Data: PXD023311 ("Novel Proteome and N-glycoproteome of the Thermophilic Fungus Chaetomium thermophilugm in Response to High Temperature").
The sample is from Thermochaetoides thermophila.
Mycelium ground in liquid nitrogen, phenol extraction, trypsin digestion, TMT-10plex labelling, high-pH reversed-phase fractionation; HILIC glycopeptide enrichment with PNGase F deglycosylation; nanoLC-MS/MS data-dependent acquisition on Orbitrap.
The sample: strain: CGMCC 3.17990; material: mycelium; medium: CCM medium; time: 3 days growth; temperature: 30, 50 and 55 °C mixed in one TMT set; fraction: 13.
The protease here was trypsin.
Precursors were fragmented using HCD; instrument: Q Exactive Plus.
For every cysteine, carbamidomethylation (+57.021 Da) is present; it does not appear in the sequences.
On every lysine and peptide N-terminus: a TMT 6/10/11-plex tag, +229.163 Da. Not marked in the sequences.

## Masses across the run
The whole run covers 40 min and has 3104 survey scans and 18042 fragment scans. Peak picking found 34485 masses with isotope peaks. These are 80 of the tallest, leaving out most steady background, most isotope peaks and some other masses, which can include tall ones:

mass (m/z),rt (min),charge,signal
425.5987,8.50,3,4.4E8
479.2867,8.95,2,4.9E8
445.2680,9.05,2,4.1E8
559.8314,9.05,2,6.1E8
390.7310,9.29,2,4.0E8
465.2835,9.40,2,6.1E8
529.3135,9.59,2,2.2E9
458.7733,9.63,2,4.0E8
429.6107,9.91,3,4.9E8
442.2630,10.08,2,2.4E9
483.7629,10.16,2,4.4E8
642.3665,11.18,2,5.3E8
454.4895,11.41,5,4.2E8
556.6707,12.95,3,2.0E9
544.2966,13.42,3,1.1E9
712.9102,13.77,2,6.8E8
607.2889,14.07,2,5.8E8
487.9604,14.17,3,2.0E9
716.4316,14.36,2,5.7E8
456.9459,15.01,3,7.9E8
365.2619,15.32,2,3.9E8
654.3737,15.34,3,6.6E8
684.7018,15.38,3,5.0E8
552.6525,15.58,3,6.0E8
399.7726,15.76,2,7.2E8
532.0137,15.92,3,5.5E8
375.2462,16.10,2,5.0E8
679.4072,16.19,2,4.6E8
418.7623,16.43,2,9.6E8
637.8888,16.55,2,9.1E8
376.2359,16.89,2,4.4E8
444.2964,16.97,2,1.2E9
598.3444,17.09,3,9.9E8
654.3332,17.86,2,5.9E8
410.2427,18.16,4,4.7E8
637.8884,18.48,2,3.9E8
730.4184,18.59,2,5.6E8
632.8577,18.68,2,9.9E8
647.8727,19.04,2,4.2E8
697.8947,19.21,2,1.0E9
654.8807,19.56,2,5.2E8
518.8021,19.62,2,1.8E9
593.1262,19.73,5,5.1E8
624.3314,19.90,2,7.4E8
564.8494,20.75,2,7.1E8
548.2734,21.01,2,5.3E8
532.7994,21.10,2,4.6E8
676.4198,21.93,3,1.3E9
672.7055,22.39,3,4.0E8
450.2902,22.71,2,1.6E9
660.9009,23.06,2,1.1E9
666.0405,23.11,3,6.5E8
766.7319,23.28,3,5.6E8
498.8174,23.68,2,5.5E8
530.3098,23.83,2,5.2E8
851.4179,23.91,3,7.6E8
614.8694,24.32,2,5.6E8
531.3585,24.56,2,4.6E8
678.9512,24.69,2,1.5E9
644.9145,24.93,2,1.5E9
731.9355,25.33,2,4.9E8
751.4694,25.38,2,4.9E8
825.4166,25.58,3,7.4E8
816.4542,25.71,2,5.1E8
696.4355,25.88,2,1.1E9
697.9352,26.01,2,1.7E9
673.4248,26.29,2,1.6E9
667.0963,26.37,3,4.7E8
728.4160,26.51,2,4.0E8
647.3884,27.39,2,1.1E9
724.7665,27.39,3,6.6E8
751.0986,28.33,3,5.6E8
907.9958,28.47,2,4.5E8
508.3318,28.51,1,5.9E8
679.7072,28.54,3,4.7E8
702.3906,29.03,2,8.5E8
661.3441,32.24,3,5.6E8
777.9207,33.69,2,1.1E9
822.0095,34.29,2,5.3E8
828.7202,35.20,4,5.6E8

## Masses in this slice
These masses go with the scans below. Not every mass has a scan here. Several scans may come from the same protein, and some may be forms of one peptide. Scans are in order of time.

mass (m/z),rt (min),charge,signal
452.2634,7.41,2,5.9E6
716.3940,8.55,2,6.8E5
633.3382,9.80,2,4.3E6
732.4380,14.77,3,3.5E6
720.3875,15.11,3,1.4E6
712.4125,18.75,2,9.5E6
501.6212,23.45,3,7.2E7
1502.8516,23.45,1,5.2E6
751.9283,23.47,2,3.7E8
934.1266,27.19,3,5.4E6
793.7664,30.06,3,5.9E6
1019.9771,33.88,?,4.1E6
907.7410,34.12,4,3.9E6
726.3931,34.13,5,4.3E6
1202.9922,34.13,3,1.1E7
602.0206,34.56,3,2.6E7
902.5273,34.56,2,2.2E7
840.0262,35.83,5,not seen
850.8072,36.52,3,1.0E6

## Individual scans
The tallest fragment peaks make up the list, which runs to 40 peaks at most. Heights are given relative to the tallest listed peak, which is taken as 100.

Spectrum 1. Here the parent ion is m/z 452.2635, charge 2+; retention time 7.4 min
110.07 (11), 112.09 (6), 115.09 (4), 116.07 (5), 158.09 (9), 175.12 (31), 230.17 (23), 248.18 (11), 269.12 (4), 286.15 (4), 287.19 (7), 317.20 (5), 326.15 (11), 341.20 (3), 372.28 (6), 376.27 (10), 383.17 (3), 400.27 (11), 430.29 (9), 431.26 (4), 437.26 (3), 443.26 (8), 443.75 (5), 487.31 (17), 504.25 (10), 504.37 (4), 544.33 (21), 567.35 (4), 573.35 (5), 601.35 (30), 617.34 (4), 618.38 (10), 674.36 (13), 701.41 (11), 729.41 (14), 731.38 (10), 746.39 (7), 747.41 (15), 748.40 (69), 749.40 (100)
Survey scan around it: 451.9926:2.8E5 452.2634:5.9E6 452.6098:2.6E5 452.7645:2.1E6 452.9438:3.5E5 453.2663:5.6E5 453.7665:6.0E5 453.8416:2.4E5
Candidate: GLSGGQR - 0.99
Annotation: 112.09 -> imm(R-NH3); 158.09 -> y1-NH3; 175.12 -> y1; 230.17 -> whole tag; 286.15 -> y2-NH3; 287.19 -> b1; 372.28 -> a2; 400.27 -> b2; 443.26 -> precursor-H2O++; 443.75 -> precursor-NH3++; 487.31 -> b3; 504.25 -> y5; 544.33 -> b4; 573.35 -> a5; 601.35 -> b5; 617.34 -> y6; 701.41 -> a6; 729.41 -> b6

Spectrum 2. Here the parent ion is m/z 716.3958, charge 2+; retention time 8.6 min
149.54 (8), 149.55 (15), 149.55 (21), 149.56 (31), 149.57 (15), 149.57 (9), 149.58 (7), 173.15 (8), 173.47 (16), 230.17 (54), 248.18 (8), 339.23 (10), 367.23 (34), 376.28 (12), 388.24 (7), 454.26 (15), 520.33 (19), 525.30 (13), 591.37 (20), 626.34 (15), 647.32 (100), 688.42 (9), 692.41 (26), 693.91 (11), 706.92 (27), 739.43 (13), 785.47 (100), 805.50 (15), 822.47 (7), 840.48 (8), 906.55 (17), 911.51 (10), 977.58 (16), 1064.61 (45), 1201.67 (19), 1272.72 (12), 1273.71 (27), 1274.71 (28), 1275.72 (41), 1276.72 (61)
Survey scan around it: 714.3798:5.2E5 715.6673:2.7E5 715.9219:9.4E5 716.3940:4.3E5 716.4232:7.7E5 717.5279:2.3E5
Candidate: SAGSDPPGSAK - 0.99
Annotation: 230.17 -> whole tag; 376.28 -> y1; 388.24 -> b2; 591.37 -> y4; 647.32 -> b5; 688.42 -> y5; 785.47 -> y6
Probably co-isolated: HSATLTAGSK (2+, m/z 715.92): 454.26 -> b2; 520.33 -> y3; 525.30 -> b3; 626.34 -> b4; 692.41 -> y5; 739.43 -> b5; 805.50 -> y6; 840.48 -> b6; 906.55 -> y7; 911.51 -> b7; 977.58 -> y8; 1064.61 -> y9

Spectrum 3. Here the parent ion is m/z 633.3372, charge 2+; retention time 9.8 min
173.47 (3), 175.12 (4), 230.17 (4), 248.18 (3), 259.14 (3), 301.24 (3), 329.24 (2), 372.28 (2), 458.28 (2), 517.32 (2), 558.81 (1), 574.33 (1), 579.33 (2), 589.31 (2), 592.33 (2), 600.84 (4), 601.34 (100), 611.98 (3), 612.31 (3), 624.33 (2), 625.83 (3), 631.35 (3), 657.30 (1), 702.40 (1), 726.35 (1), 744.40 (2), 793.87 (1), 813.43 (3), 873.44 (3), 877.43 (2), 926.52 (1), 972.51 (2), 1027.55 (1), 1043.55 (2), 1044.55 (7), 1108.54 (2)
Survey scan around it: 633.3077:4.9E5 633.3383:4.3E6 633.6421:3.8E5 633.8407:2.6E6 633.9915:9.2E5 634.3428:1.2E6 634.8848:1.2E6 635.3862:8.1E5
Candidate: VESM[Oxidation]GQITR - 0.90
Annotation: 175.12 -> y1; 230.17 -> whole tag; 259.14 -> y2-NH3; 301.24 -> a1; 329.24 -> b1; 458.28 -> b2; 574.33 -> y5; 601.34 -> precursor-CH4SO++; 624.33 -> precursor-H2O++; 744.40 -> y7-CH4SO; 813.43 -> b6-CH4SO; 873.44 -> y8-CH4SO; 877.43 -> b6; 926.52 -> b7-CH4SO; 972.51 -> b7-H2O; 1027.55 -> b8-CH4SO

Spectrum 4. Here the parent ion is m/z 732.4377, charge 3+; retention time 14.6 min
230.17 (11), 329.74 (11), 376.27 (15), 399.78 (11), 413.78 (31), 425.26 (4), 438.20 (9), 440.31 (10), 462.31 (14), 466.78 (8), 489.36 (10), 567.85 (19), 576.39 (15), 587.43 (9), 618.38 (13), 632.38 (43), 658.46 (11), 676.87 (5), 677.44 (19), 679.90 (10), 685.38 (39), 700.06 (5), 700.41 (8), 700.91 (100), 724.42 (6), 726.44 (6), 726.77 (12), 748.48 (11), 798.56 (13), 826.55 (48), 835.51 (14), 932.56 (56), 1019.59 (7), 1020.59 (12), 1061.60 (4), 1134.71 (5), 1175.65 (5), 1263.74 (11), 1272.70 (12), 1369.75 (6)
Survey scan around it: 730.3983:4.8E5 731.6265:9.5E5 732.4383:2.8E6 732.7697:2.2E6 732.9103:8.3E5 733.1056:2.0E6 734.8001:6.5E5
Candidate: KAPAPPNEPSATSLK - 0.99
Annotation: 230.17 -> whole tag; 329.74 -> b2++; 376.27 -> y1; 413.78 -> b4++; 438.20 -> PPNE internal; 462.31 -> b5++; 466.78 -> y7++; 489.36 -> y2; 567.85 -> b7++; 576.39 -> y3; 587.43 -> b1; 632.38 -> b8++; 658.46 -> b2; 676.87 -> y11-NH3++; 677.44 -> y4; 685.38 -> y11++; 724.42 -> b10++; 726.44 -> precursor-H2O+++; 726.77 -> precursor-NH3+++; 748.48 -> y5; 798.56 -> a4; 826.55 -> b4; 835.51 -> y6; 932.56 -> y7; 1061.60 -> y8; 1134.71 -> b7; 1175.65 -> y9; 1263.74 -> b8; 1272.70 -> y10; 1369.75 -> y11

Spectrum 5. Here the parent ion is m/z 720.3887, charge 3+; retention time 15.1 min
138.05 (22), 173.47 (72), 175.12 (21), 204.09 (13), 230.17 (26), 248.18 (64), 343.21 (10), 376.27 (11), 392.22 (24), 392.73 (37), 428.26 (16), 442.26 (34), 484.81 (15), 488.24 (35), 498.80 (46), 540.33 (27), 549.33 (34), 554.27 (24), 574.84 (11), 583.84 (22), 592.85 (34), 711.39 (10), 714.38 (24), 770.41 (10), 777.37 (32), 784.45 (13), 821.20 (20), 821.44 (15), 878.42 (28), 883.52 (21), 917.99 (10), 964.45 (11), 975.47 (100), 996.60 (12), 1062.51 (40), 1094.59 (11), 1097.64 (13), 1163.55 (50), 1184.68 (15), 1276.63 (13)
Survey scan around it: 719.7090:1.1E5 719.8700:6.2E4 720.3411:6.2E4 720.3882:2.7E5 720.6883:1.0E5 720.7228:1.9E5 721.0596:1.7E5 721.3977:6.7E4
Candidate: RPATEVLTSPTSSEEGLR - 0.90
Annotation: 175.12 -> y1; 230.17 -> whole tag; 392.73 -> b5++; 442.26 -> b6++; 488.24 -> y9++; 498.80 -> b7++; 540.33 -> b8-H2O++; 549.33 -> b8++; 583.84 -> b9-H2O++; 592.85 -> b9++; 714.38 -> precursor-H2O+++; 770.41 -> b13-NH3++; 777.37 -> y7; 784.45 -> b5; 878.42 -> y8; 883.52 -> b6; 975.47 -> y9; 996.60 -> b7; 1062.51 -> y10; 1097.64 -> b8; 1163.55 -> y11; 1184.68 -> b9; 1276.63 -> y12

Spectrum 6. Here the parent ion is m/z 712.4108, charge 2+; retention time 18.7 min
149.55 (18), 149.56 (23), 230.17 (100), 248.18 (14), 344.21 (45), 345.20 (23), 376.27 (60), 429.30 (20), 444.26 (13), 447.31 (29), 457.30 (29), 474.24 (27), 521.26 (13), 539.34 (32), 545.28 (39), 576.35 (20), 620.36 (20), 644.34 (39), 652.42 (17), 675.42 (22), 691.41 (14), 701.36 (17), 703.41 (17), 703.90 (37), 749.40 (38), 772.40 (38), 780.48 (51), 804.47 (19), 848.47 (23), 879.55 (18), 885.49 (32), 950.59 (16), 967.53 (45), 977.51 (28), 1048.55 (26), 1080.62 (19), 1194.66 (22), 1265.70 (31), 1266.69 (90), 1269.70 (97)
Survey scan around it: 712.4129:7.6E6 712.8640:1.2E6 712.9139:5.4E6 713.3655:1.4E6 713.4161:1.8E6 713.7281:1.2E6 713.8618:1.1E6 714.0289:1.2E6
Candidate: DEAVGAIYK - 0.99
Annotation: 230.17 -> whole tag; 345.20 -> b1; 376.27 -> y1; 474.24 -> b2; 539.34 -> y2; 545.28 -> b3; 644.34 -> b4; 652.42 -> y3; 701.36 -> b5; 703.41 -> precursor-H2O++; 703.90 -> precursor-NH3++; 772.40 -> b6; 780.48 -> y5; 879.55 -> y6; 885.49 -> b7; 950.59 -> y7; 1048.55 -> b8

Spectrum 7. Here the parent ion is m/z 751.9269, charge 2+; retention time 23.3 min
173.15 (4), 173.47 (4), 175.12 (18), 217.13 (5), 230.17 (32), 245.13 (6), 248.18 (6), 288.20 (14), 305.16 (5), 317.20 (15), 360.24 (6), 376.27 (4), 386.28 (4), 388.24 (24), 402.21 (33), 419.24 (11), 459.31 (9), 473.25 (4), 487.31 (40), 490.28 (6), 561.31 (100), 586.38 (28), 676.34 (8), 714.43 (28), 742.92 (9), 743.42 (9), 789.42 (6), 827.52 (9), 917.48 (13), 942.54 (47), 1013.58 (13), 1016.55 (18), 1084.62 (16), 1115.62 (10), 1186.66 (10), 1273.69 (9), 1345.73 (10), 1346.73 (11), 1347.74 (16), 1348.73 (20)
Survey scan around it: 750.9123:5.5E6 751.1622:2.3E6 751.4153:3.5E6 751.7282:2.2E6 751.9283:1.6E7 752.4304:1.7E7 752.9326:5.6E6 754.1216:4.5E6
Candidate: SAVVQIDAAPFR - 0.99
Annotation: 175.12 -> y1; 217.13 -> PF-CO internal; 230.17 -> whole tag; 245.13 -> PF internal; 305.16 -> y2-NH3; 317.20 -> b1; 360.24 -> a2; 388.24 -> b2; 402.21 -> y3-NH3; 419.24 -> y3; 459.31 -> a3; 473.25 -> y4-NH3; 487.31 -> b3; 490.28 -> y4; 561.31 -> y5; 586.38 -> b4; 676.34 -> y6; 714.43 -> b5; 742.92 -> precursor-H2O++; 743.42 -> precursor-H2O++ 13C; 789.42 -> y7; 827.52 -> b6; 917.48 -> y8; 942.54 -> b7; 1013.58 -> b8; 1016.55 -> y9; 1084.62 -> b9; 1115.62 -> y10; 1186.66 -> y11

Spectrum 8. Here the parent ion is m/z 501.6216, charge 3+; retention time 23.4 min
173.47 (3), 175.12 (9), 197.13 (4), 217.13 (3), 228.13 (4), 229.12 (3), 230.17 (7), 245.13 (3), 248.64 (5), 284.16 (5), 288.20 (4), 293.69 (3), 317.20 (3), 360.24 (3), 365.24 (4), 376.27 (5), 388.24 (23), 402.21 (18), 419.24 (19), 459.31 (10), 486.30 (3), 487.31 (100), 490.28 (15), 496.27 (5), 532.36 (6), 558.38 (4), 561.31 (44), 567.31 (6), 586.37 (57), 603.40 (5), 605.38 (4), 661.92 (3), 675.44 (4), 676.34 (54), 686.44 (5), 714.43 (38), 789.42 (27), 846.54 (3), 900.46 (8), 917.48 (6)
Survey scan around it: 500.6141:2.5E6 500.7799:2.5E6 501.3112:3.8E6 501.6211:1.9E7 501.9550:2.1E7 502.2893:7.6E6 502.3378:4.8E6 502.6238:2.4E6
Same neutral mass as scan 7, in a different charge state and at about the same time. Recurring here: that scan's b5, y1, y3, y4, y5, y6, y7 and y8.
Candidate: SAVVQIDAAPFR - 0.99
Annotation: 175.12 -> y1; 217.13 -> PF-CO internal; 228.13 -> VQ internal; 229.12 -> ID internal; 230.17 -> whole tag; 245.13 -> PF internal; 317.20 -> b1; 360.24 -> a2; 388.24 -> b2; 402.21 -> y3-NH3; 419.24 -> y3; 459.31 -> a3; 487.31 -> b3; 490.28 -> y4; 558.38 -> a4; 561.31 -> y5; 586.37 -> b4; 676.34 -> y6; 686.44 -> a5; 714.43 -> b5; 789.42 -> y7; 900.46 -> y8-NH3; 917.48 -> y8

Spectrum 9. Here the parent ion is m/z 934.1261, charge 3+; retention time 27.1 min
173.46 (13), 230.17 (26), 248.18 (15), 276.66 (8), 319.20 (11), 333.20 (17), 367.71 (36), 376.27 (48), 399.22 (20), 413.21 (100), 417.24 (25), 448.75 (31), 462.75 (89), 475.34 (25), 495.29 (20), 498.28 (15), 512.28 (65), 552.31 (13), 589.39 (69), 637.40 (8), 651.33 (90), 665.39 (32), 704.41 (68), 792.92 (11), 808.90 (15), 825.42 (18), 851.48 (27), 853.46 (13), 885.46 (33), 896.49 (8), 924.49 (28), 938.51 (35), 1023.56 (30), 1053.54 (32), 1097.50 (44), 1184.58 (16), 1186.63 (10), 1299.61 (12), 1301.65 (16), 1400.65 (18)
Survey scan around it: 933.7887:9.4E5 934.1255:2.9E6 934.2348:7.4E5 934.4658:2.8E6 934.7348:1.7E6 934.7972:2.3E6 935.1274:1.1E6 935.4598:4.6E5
Candidate: none found

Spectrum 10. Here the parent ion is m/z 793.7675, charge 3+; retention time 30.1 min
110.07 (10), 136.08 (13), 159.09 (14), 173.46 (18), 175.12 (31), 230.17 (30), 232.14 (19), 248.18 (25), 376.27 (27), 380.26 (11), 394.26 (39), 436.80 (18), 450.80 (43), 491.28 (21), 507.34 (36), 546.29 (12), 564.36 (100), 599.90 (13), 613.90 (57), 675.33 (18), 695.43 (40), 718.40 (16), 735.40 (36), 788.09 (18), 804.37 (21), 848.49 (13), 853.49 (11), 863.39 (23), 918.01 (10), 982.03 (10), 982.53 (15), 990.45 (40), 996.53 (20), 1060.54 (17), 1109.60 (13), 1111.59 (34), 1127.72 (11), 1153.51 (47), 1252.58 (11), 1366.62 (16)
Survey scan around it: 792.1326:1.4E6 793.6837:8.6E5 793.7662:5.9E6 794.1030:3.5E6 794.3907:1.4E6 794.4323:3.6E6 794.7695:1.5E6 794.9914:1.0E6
Candidate: AKEIINVYWEEELER - 0.99
Annotation: 136.08 -> imm(Y); 159.09 -> imm(W); 175.12 -> y1; 230.17 -> whole tag; 394.26 -> b3++; 450.80 -> b4++; 507.34 -> b5++; 546.29 -> y4; 564.36 -> b6++; 613.90 -> b7++; 675.33 -> y5; 695.43 -> b8++; 788.09 -> precursor-NH3+++; 804.37 -> y6; 982.03 -> b12++; 982.53 -> b12++ 13C; 990.45 -> y7; 1127.72 -> b6; 1153.51 -> y8; 1252.58 -> y9; 1366.62 -> y10

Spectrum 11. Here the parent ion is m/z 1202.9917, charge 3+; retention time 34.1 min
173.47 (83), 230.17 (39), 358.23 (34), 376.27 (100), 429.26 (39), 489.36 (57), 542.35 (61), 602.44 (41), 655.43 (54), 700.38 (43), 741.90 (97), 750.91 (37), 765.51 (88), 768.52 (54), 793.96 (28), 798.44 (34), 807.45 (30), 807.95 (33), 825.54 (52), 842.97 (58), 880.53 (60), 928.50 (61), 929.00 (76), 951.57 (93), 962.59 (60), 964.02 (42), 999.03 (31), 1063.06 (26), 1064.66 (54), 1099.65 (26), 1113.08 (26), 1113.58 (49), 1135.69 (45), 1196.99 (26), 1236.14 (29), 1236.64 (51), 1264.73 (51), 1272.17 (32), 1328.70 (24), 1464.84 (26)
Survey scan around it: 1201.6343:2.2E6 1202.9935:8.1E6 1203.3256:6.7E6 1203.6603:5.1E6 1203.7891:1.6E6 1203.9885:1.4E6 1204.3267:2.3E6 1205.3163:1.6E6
Candidate: QAILIGHHGENTIAGNASQTVEALADYLIK picked at isotope +1 - 0.85
Annotation: 230.17 -> whole tag; 358.23 -> b1; 376.27 -> y1; 429.26 -> b2; 489.36 -> y2; 542.35 -> b3; 602.44 -> y3; 655.43 -> b4; 700.38 -> b11++; 741.90 -> b12-H2O++; 750.91 -> b12++; 765.51 -> y4; 768.52 -> b5; 798.44 -> b13-H2O++; 807.45 -> b13++; 807.95 -> b13++ 13C; 825.54 -> b6; 842.97 -> b14++; 880.53 -> y5; 928.50 -> b16++; 929.00 -> b16++ 13C; 951.57 -> y6; 962.59 -> b7; 964.02 -> b17++; 999.03 -> b18-NH3++; 1063.06 -> b19-NH3++; 1064.66 -> y7; 1099.65 -> b8; 1113.08 -> b20-H2O++; 1113.58 -> b20-NH3++; 1135.69 -> y8; 1196.99 -> precursor-NH3+++; 1236.14 -> b22++; 1236.64 -> b22++ 13C; 1264.73 -> y9; 1464.84 -> y11

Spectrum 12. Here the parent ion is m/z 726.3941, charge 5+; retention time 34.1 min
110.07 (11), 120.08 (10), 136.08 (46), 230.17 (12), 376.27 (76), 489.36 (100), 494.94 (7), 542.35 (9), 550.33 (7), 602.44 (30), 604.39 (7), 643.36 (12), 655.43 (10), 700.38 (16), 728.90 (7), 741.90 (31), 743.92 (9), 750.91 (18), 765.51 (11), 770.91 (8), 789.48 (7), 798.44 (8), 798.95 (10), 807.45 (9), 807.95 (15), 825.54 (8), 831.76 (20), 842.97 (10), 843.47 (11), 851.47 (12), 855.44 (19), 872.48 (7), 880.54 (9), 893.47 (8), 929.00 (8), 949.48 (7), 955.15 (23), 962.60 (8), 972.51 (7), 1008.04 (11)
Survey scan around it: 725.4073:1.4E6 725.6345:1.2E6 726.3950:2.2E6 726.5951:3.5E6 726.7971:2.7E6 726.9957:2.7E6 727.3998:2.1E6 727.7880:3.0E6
Candidate: QAILIGHHGENTIAGNASQTVEALADYLIK + a sodium ion in place of a proton (+21.982 Da) (site open) - 0.90
Annotation: 110.07 -> imm(H); 136.08 -> imm(Y); 230.17 -> whole tag; 376.27 -> y1; 489.36 -> y2; 542.35 -> b3; 550.33 -> b8++; 602.44 -> y3; 643.36 -> b10++; 655.43 -> b4; 700.38 -> b11++; 741.90 -> b12-H2O++; 743.92 -> y11++; 750.91 -> b12++; 765.51 -> y4; 798.44 -> b13-H2O++; 798.95 -> b13-H2O++ 13C; 807.45 -> b13++; 807.95 -> y12++; 825.54 -> b6; 831.76 -> b22+++; 842.97 -> b14++; 843.47 -> b14++ 13C; 851.47 -> y13++; 855.44 -> b23+++; 880.54 -> y5; 955.15 -> b26+++; 962.60 -> b7; 972.51 -> y16++; 1008.04 -> y17++

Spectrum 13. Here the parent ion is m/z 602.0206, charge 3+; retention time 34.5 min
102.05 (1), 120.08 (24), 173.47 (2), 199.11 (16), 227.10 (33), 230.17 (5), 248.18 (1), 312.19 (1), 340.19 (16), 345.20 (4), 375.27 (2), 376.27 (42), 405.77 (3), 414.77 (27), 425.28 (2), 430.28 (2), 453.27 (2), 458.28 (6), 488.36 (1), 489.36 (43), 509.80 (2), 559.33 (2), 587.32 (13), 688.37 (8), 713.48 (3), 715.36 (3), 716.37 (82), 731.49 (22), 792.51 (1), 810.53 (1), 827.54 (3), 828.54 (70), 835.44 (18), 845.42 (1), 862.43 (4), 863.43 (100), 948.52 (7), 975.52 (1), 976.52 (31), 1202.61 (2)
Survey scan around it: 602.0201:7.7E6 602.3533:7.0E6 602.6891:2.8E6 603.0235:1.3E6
Candidate: DIEEFIPELIK - 0.99
Annotation: 102.05 -> imm(E); 120.08 -> imm(F); 199.11 -> PE-CO internal; 227.10 -> PE internal; 230.17 -> whole tag; 340.19 -> IPE internal; 345.20 -> b1; 376.27 -> y1; 405.77 -> y5-H2O++; 414.77 -> y5++; 430.28 -> a2; 453.27 -> IPEL internal; 458.28 -> b2; 489.36 -> y2; 559.33 -> a3; 587.32 -> b3; 688.37 -> a4; 713.48 -> y4-H2O; 716.37 -> b4; 731.49 -> y4; 810.53 -> y5-H2O; 828.54 -> y5; 835.44 -> a5; 845.42 -> b5-H2O; 863.43 -> b5; 948.52 -> a6; 976.52 -> b6; 1202.61 -> b8

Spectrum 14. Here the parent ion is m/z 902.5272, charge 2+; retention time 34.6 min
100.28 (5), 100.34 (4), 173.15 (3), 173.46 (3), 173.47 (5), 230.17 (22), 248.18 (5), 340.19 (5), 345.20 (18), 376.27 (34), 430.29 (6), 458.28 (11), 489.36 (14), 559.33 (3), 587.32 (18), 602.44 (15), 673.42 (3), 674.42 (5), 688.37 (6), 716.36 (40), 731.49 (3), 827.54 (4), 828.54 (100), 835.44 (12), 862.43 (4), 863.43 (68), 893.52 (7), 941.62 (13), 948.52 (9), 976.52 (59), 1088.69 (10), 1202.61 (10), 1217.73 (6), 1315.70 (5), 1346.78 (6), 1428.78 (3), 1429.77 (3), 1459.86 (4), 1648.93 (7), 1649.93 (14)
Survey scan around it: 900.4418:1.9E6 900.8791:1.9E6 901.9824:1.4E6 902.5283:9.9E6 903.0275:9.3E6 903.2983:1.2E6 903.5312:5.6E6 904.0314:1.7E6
Same neutral mass as scan 13, in a different charge state and at about the same time. Recurring here: that scan's b4, b5, b6, b8, y1, y2, y4 and y5.
Candidate: DIEEFIPELIK - 0.99
Annotation: 230.17 -> whole tag; 340.19 -> IPE internal; 345.20 -> b1; 376.27 -> y1; 430.29 -> a2; 458.28 -> b2; 489.36 -> y2; 559.33 -> a3; 587.32 -> b3; 602.44 -> y3; 688.37 -> a4; 716.36 -> b4; 731.49 -> y4; 828.54 -> y5; 835.44 -> a5; 863.43 -> b5; 893.52 -> precursor-H2O++; 941.62 -> y6; 948.52 -> a6; 976.52 -> b6; 1088.69 -> y7; 1202.61 -> b8; 1217.73 -> y8; 1315.70 -> b9; 1346.78 -> y9; 1428.78 -> b10; 1459.86 -> y10

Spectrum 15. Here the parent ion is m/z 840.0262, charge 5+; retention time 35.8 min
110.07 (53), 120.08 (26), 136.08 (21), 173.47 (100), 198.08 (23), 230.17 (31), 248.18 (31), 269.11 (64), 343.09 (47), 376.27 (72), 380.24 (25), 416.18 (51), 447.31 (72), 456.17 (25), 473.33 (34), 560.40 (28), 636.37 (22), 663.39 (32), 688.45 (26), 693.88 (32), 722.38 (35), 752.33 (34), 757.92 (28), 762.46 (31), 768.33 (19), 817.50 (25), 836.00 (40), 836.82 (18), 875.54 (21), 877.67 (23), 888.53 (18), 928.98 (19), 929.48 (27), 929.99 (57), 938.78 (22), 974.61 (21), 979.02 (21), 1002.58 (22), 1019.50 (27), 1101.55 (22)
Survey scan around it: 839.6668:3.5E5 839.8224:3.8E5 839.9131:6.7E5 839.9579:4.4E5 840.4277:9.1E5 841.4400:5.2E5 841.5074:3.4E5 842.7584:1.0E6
Candidate: GKDGQVLDDGAVEDVMNHLMDDLEHNAEQLAK picked at isotope +2 - 0.85
Annotation: 110.07 -> imm(H); 230.17 -> whole tag; 376.27 -> y1; 380.24 -> b3++; 447.31 -> y2; 560.40 -> y3; 636.37 -> b8++; 688.45 -> y4; 693.88 -> b9++; 757.92 -> b11++; 817.50 -> y5; 888.53 -> y6; 929.48 -> b14++; 929.99 -> b14++ 13C; 979.02 -> b15++; 1002.58 -> y7; 1101.55 -> b17++

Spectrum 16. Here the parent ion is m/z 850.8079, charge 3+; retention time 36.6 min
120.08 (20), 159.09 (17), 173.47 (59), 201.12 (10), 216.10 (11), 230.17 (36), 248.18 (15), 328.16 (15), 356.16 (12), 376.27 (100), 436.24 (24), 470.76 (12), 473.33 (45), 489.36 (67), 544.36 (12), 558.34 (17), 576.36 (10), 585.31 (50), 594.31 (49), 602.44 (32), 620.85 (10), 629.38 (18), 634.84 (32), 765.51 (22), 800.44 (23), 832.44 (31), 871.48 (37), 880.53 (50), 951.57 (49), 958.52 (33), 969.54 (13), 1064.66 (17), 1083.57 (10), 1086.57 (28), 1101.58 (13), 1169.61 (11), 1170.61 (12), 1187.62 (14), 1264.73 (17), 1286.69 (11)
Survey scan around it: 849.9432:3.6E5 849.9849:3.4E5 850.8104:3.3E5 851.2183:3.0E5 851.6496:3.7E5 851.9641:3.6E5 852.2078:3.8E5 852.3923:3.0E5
Relative to scan 12, this peptide measures about 1077.53 Da lighter. Recurring here: that scan's y1, y2, y3, y4 and y5.
Candidate: NTIAGNASQTVEALADYLIK - 0.99
Annotation: 201.12 -> TV internal; 216.10 -> SQ internal; 230.17 -> whole tag; 376.27 -> y1; 489.36 -> y2; 558.34 -> b3; 602.44 -> y3; 629.38 -> b4; 765.51 -> y4; 800.44 -> b6; 871.48 -> b7; 880.53 -> y5; 951.57 -> y6; 958.52 -> b8; 1064.66 -> y7; 1086.57 -> b9; 1169.61 -> b10-H2O; 1170.61 -> b10-H2O 13C; 1187.62 -> b10; 1264.73 -> y9; 1286.69 -> b11

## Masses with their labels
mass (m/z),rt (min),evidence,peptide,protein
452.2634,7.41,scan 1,GLSGGQR,Elongation factor 3 (G0S468)
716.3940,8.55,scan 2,SAGSDPPGSAK,mitogen-activated protein kinase (G0S2A7)
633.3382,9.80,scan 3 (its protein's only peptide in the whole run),VESM[Oxidation]GQITR,Defective in cullin neddylation protein (G0SFU8) (rests on one peptide)
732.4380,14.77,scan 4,KAPAPPNEPSATSLK,mitogen-activated protein kinase (G0S2A7)
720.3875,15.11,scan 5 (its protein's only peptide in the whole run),RPATEVLTSPTSSEEGLR,non-specific serine/threonine protein kinase (G0SAC2) (rests on one peptide)
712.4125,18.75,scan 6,DEAVGAIYK,mitogen-activated protein kinase (G0S2A7)
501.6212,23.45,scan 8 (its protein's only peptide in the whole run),SAVVQIDAAPFR,40S ribosomal protein S8 (G0RY45) (rests on one peptide)
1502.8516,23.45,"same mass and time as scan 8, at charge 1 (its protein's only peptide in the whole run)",SAVVQIDAAPFR,40S ribosomal protein S8 (G0RY45) (rests on one peptide)
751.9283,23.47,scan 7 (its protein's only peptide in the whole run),SAVVQIDAAPFR,40S ribosomal protein S8 (G0RY45) (rests on one peptide)
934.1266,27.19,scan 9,unassigned,-
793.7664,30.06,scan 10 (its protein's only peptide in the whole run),AKEIINVYWEEELER,COQ4 (rests on one peptide)
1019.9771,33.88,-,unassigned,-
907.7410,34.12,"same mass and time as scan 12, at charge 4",QAILIGHHGENTIAGNASQTVEALADYLIK + a sodium ion in place of a proton (+21.982 Da) (site open),Profilin (G0S593)
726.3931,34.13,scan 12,QAILIGHHGENTIAGNASQTVEALADYLIK + a sodium ion in place of a proton (+21.982 Da) (site open),Profilin (G0S593)
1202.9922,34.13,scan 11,QAILIGHHGENTIAGNASQTVEALADYLIK picked at isotope +1,Profilin (G0S593)
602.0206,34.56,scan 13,DIEEFIPELIK,Elongation factor 3 (G0S468)
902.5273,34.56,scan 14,DIEEFIPELIK,Elongation factor 3 (G0S468)
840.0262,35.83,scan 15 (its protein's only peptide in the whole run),GKDGQVLDDGAVEDVMNHLMDDLEHNAEQLAK picked at isotope +2,Uncharacterized protein (G0S7A0) (rests on one peptide)
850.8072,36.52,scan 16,NTIAGNASQTVEALADYLIK,Profilin (G0S593)

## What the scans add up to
- Scans 1, 13 and 14: 2 peptides of Elongation factor 3 (CTHT_0030910, G0S468, Chaetomium thermophilum). These scans cover residues 218-228 and 915-921 of its 1062 residues.
- Scans 2, 4 and 6: 3 peptides of mitogen-activated protein kinase (CTHT_0016570, G0S2A7, Chaetomium thermophilum). These scans cover residues 497-507, 755-769 and 1547-1555 of its 1685 residues.
- Scans 11, 12 and 16: 2 peptides of Profilin (CTHT_0032700, G0S593, Chaetomium thermophilum). These scans cover residues 105-134 of its 137 residues.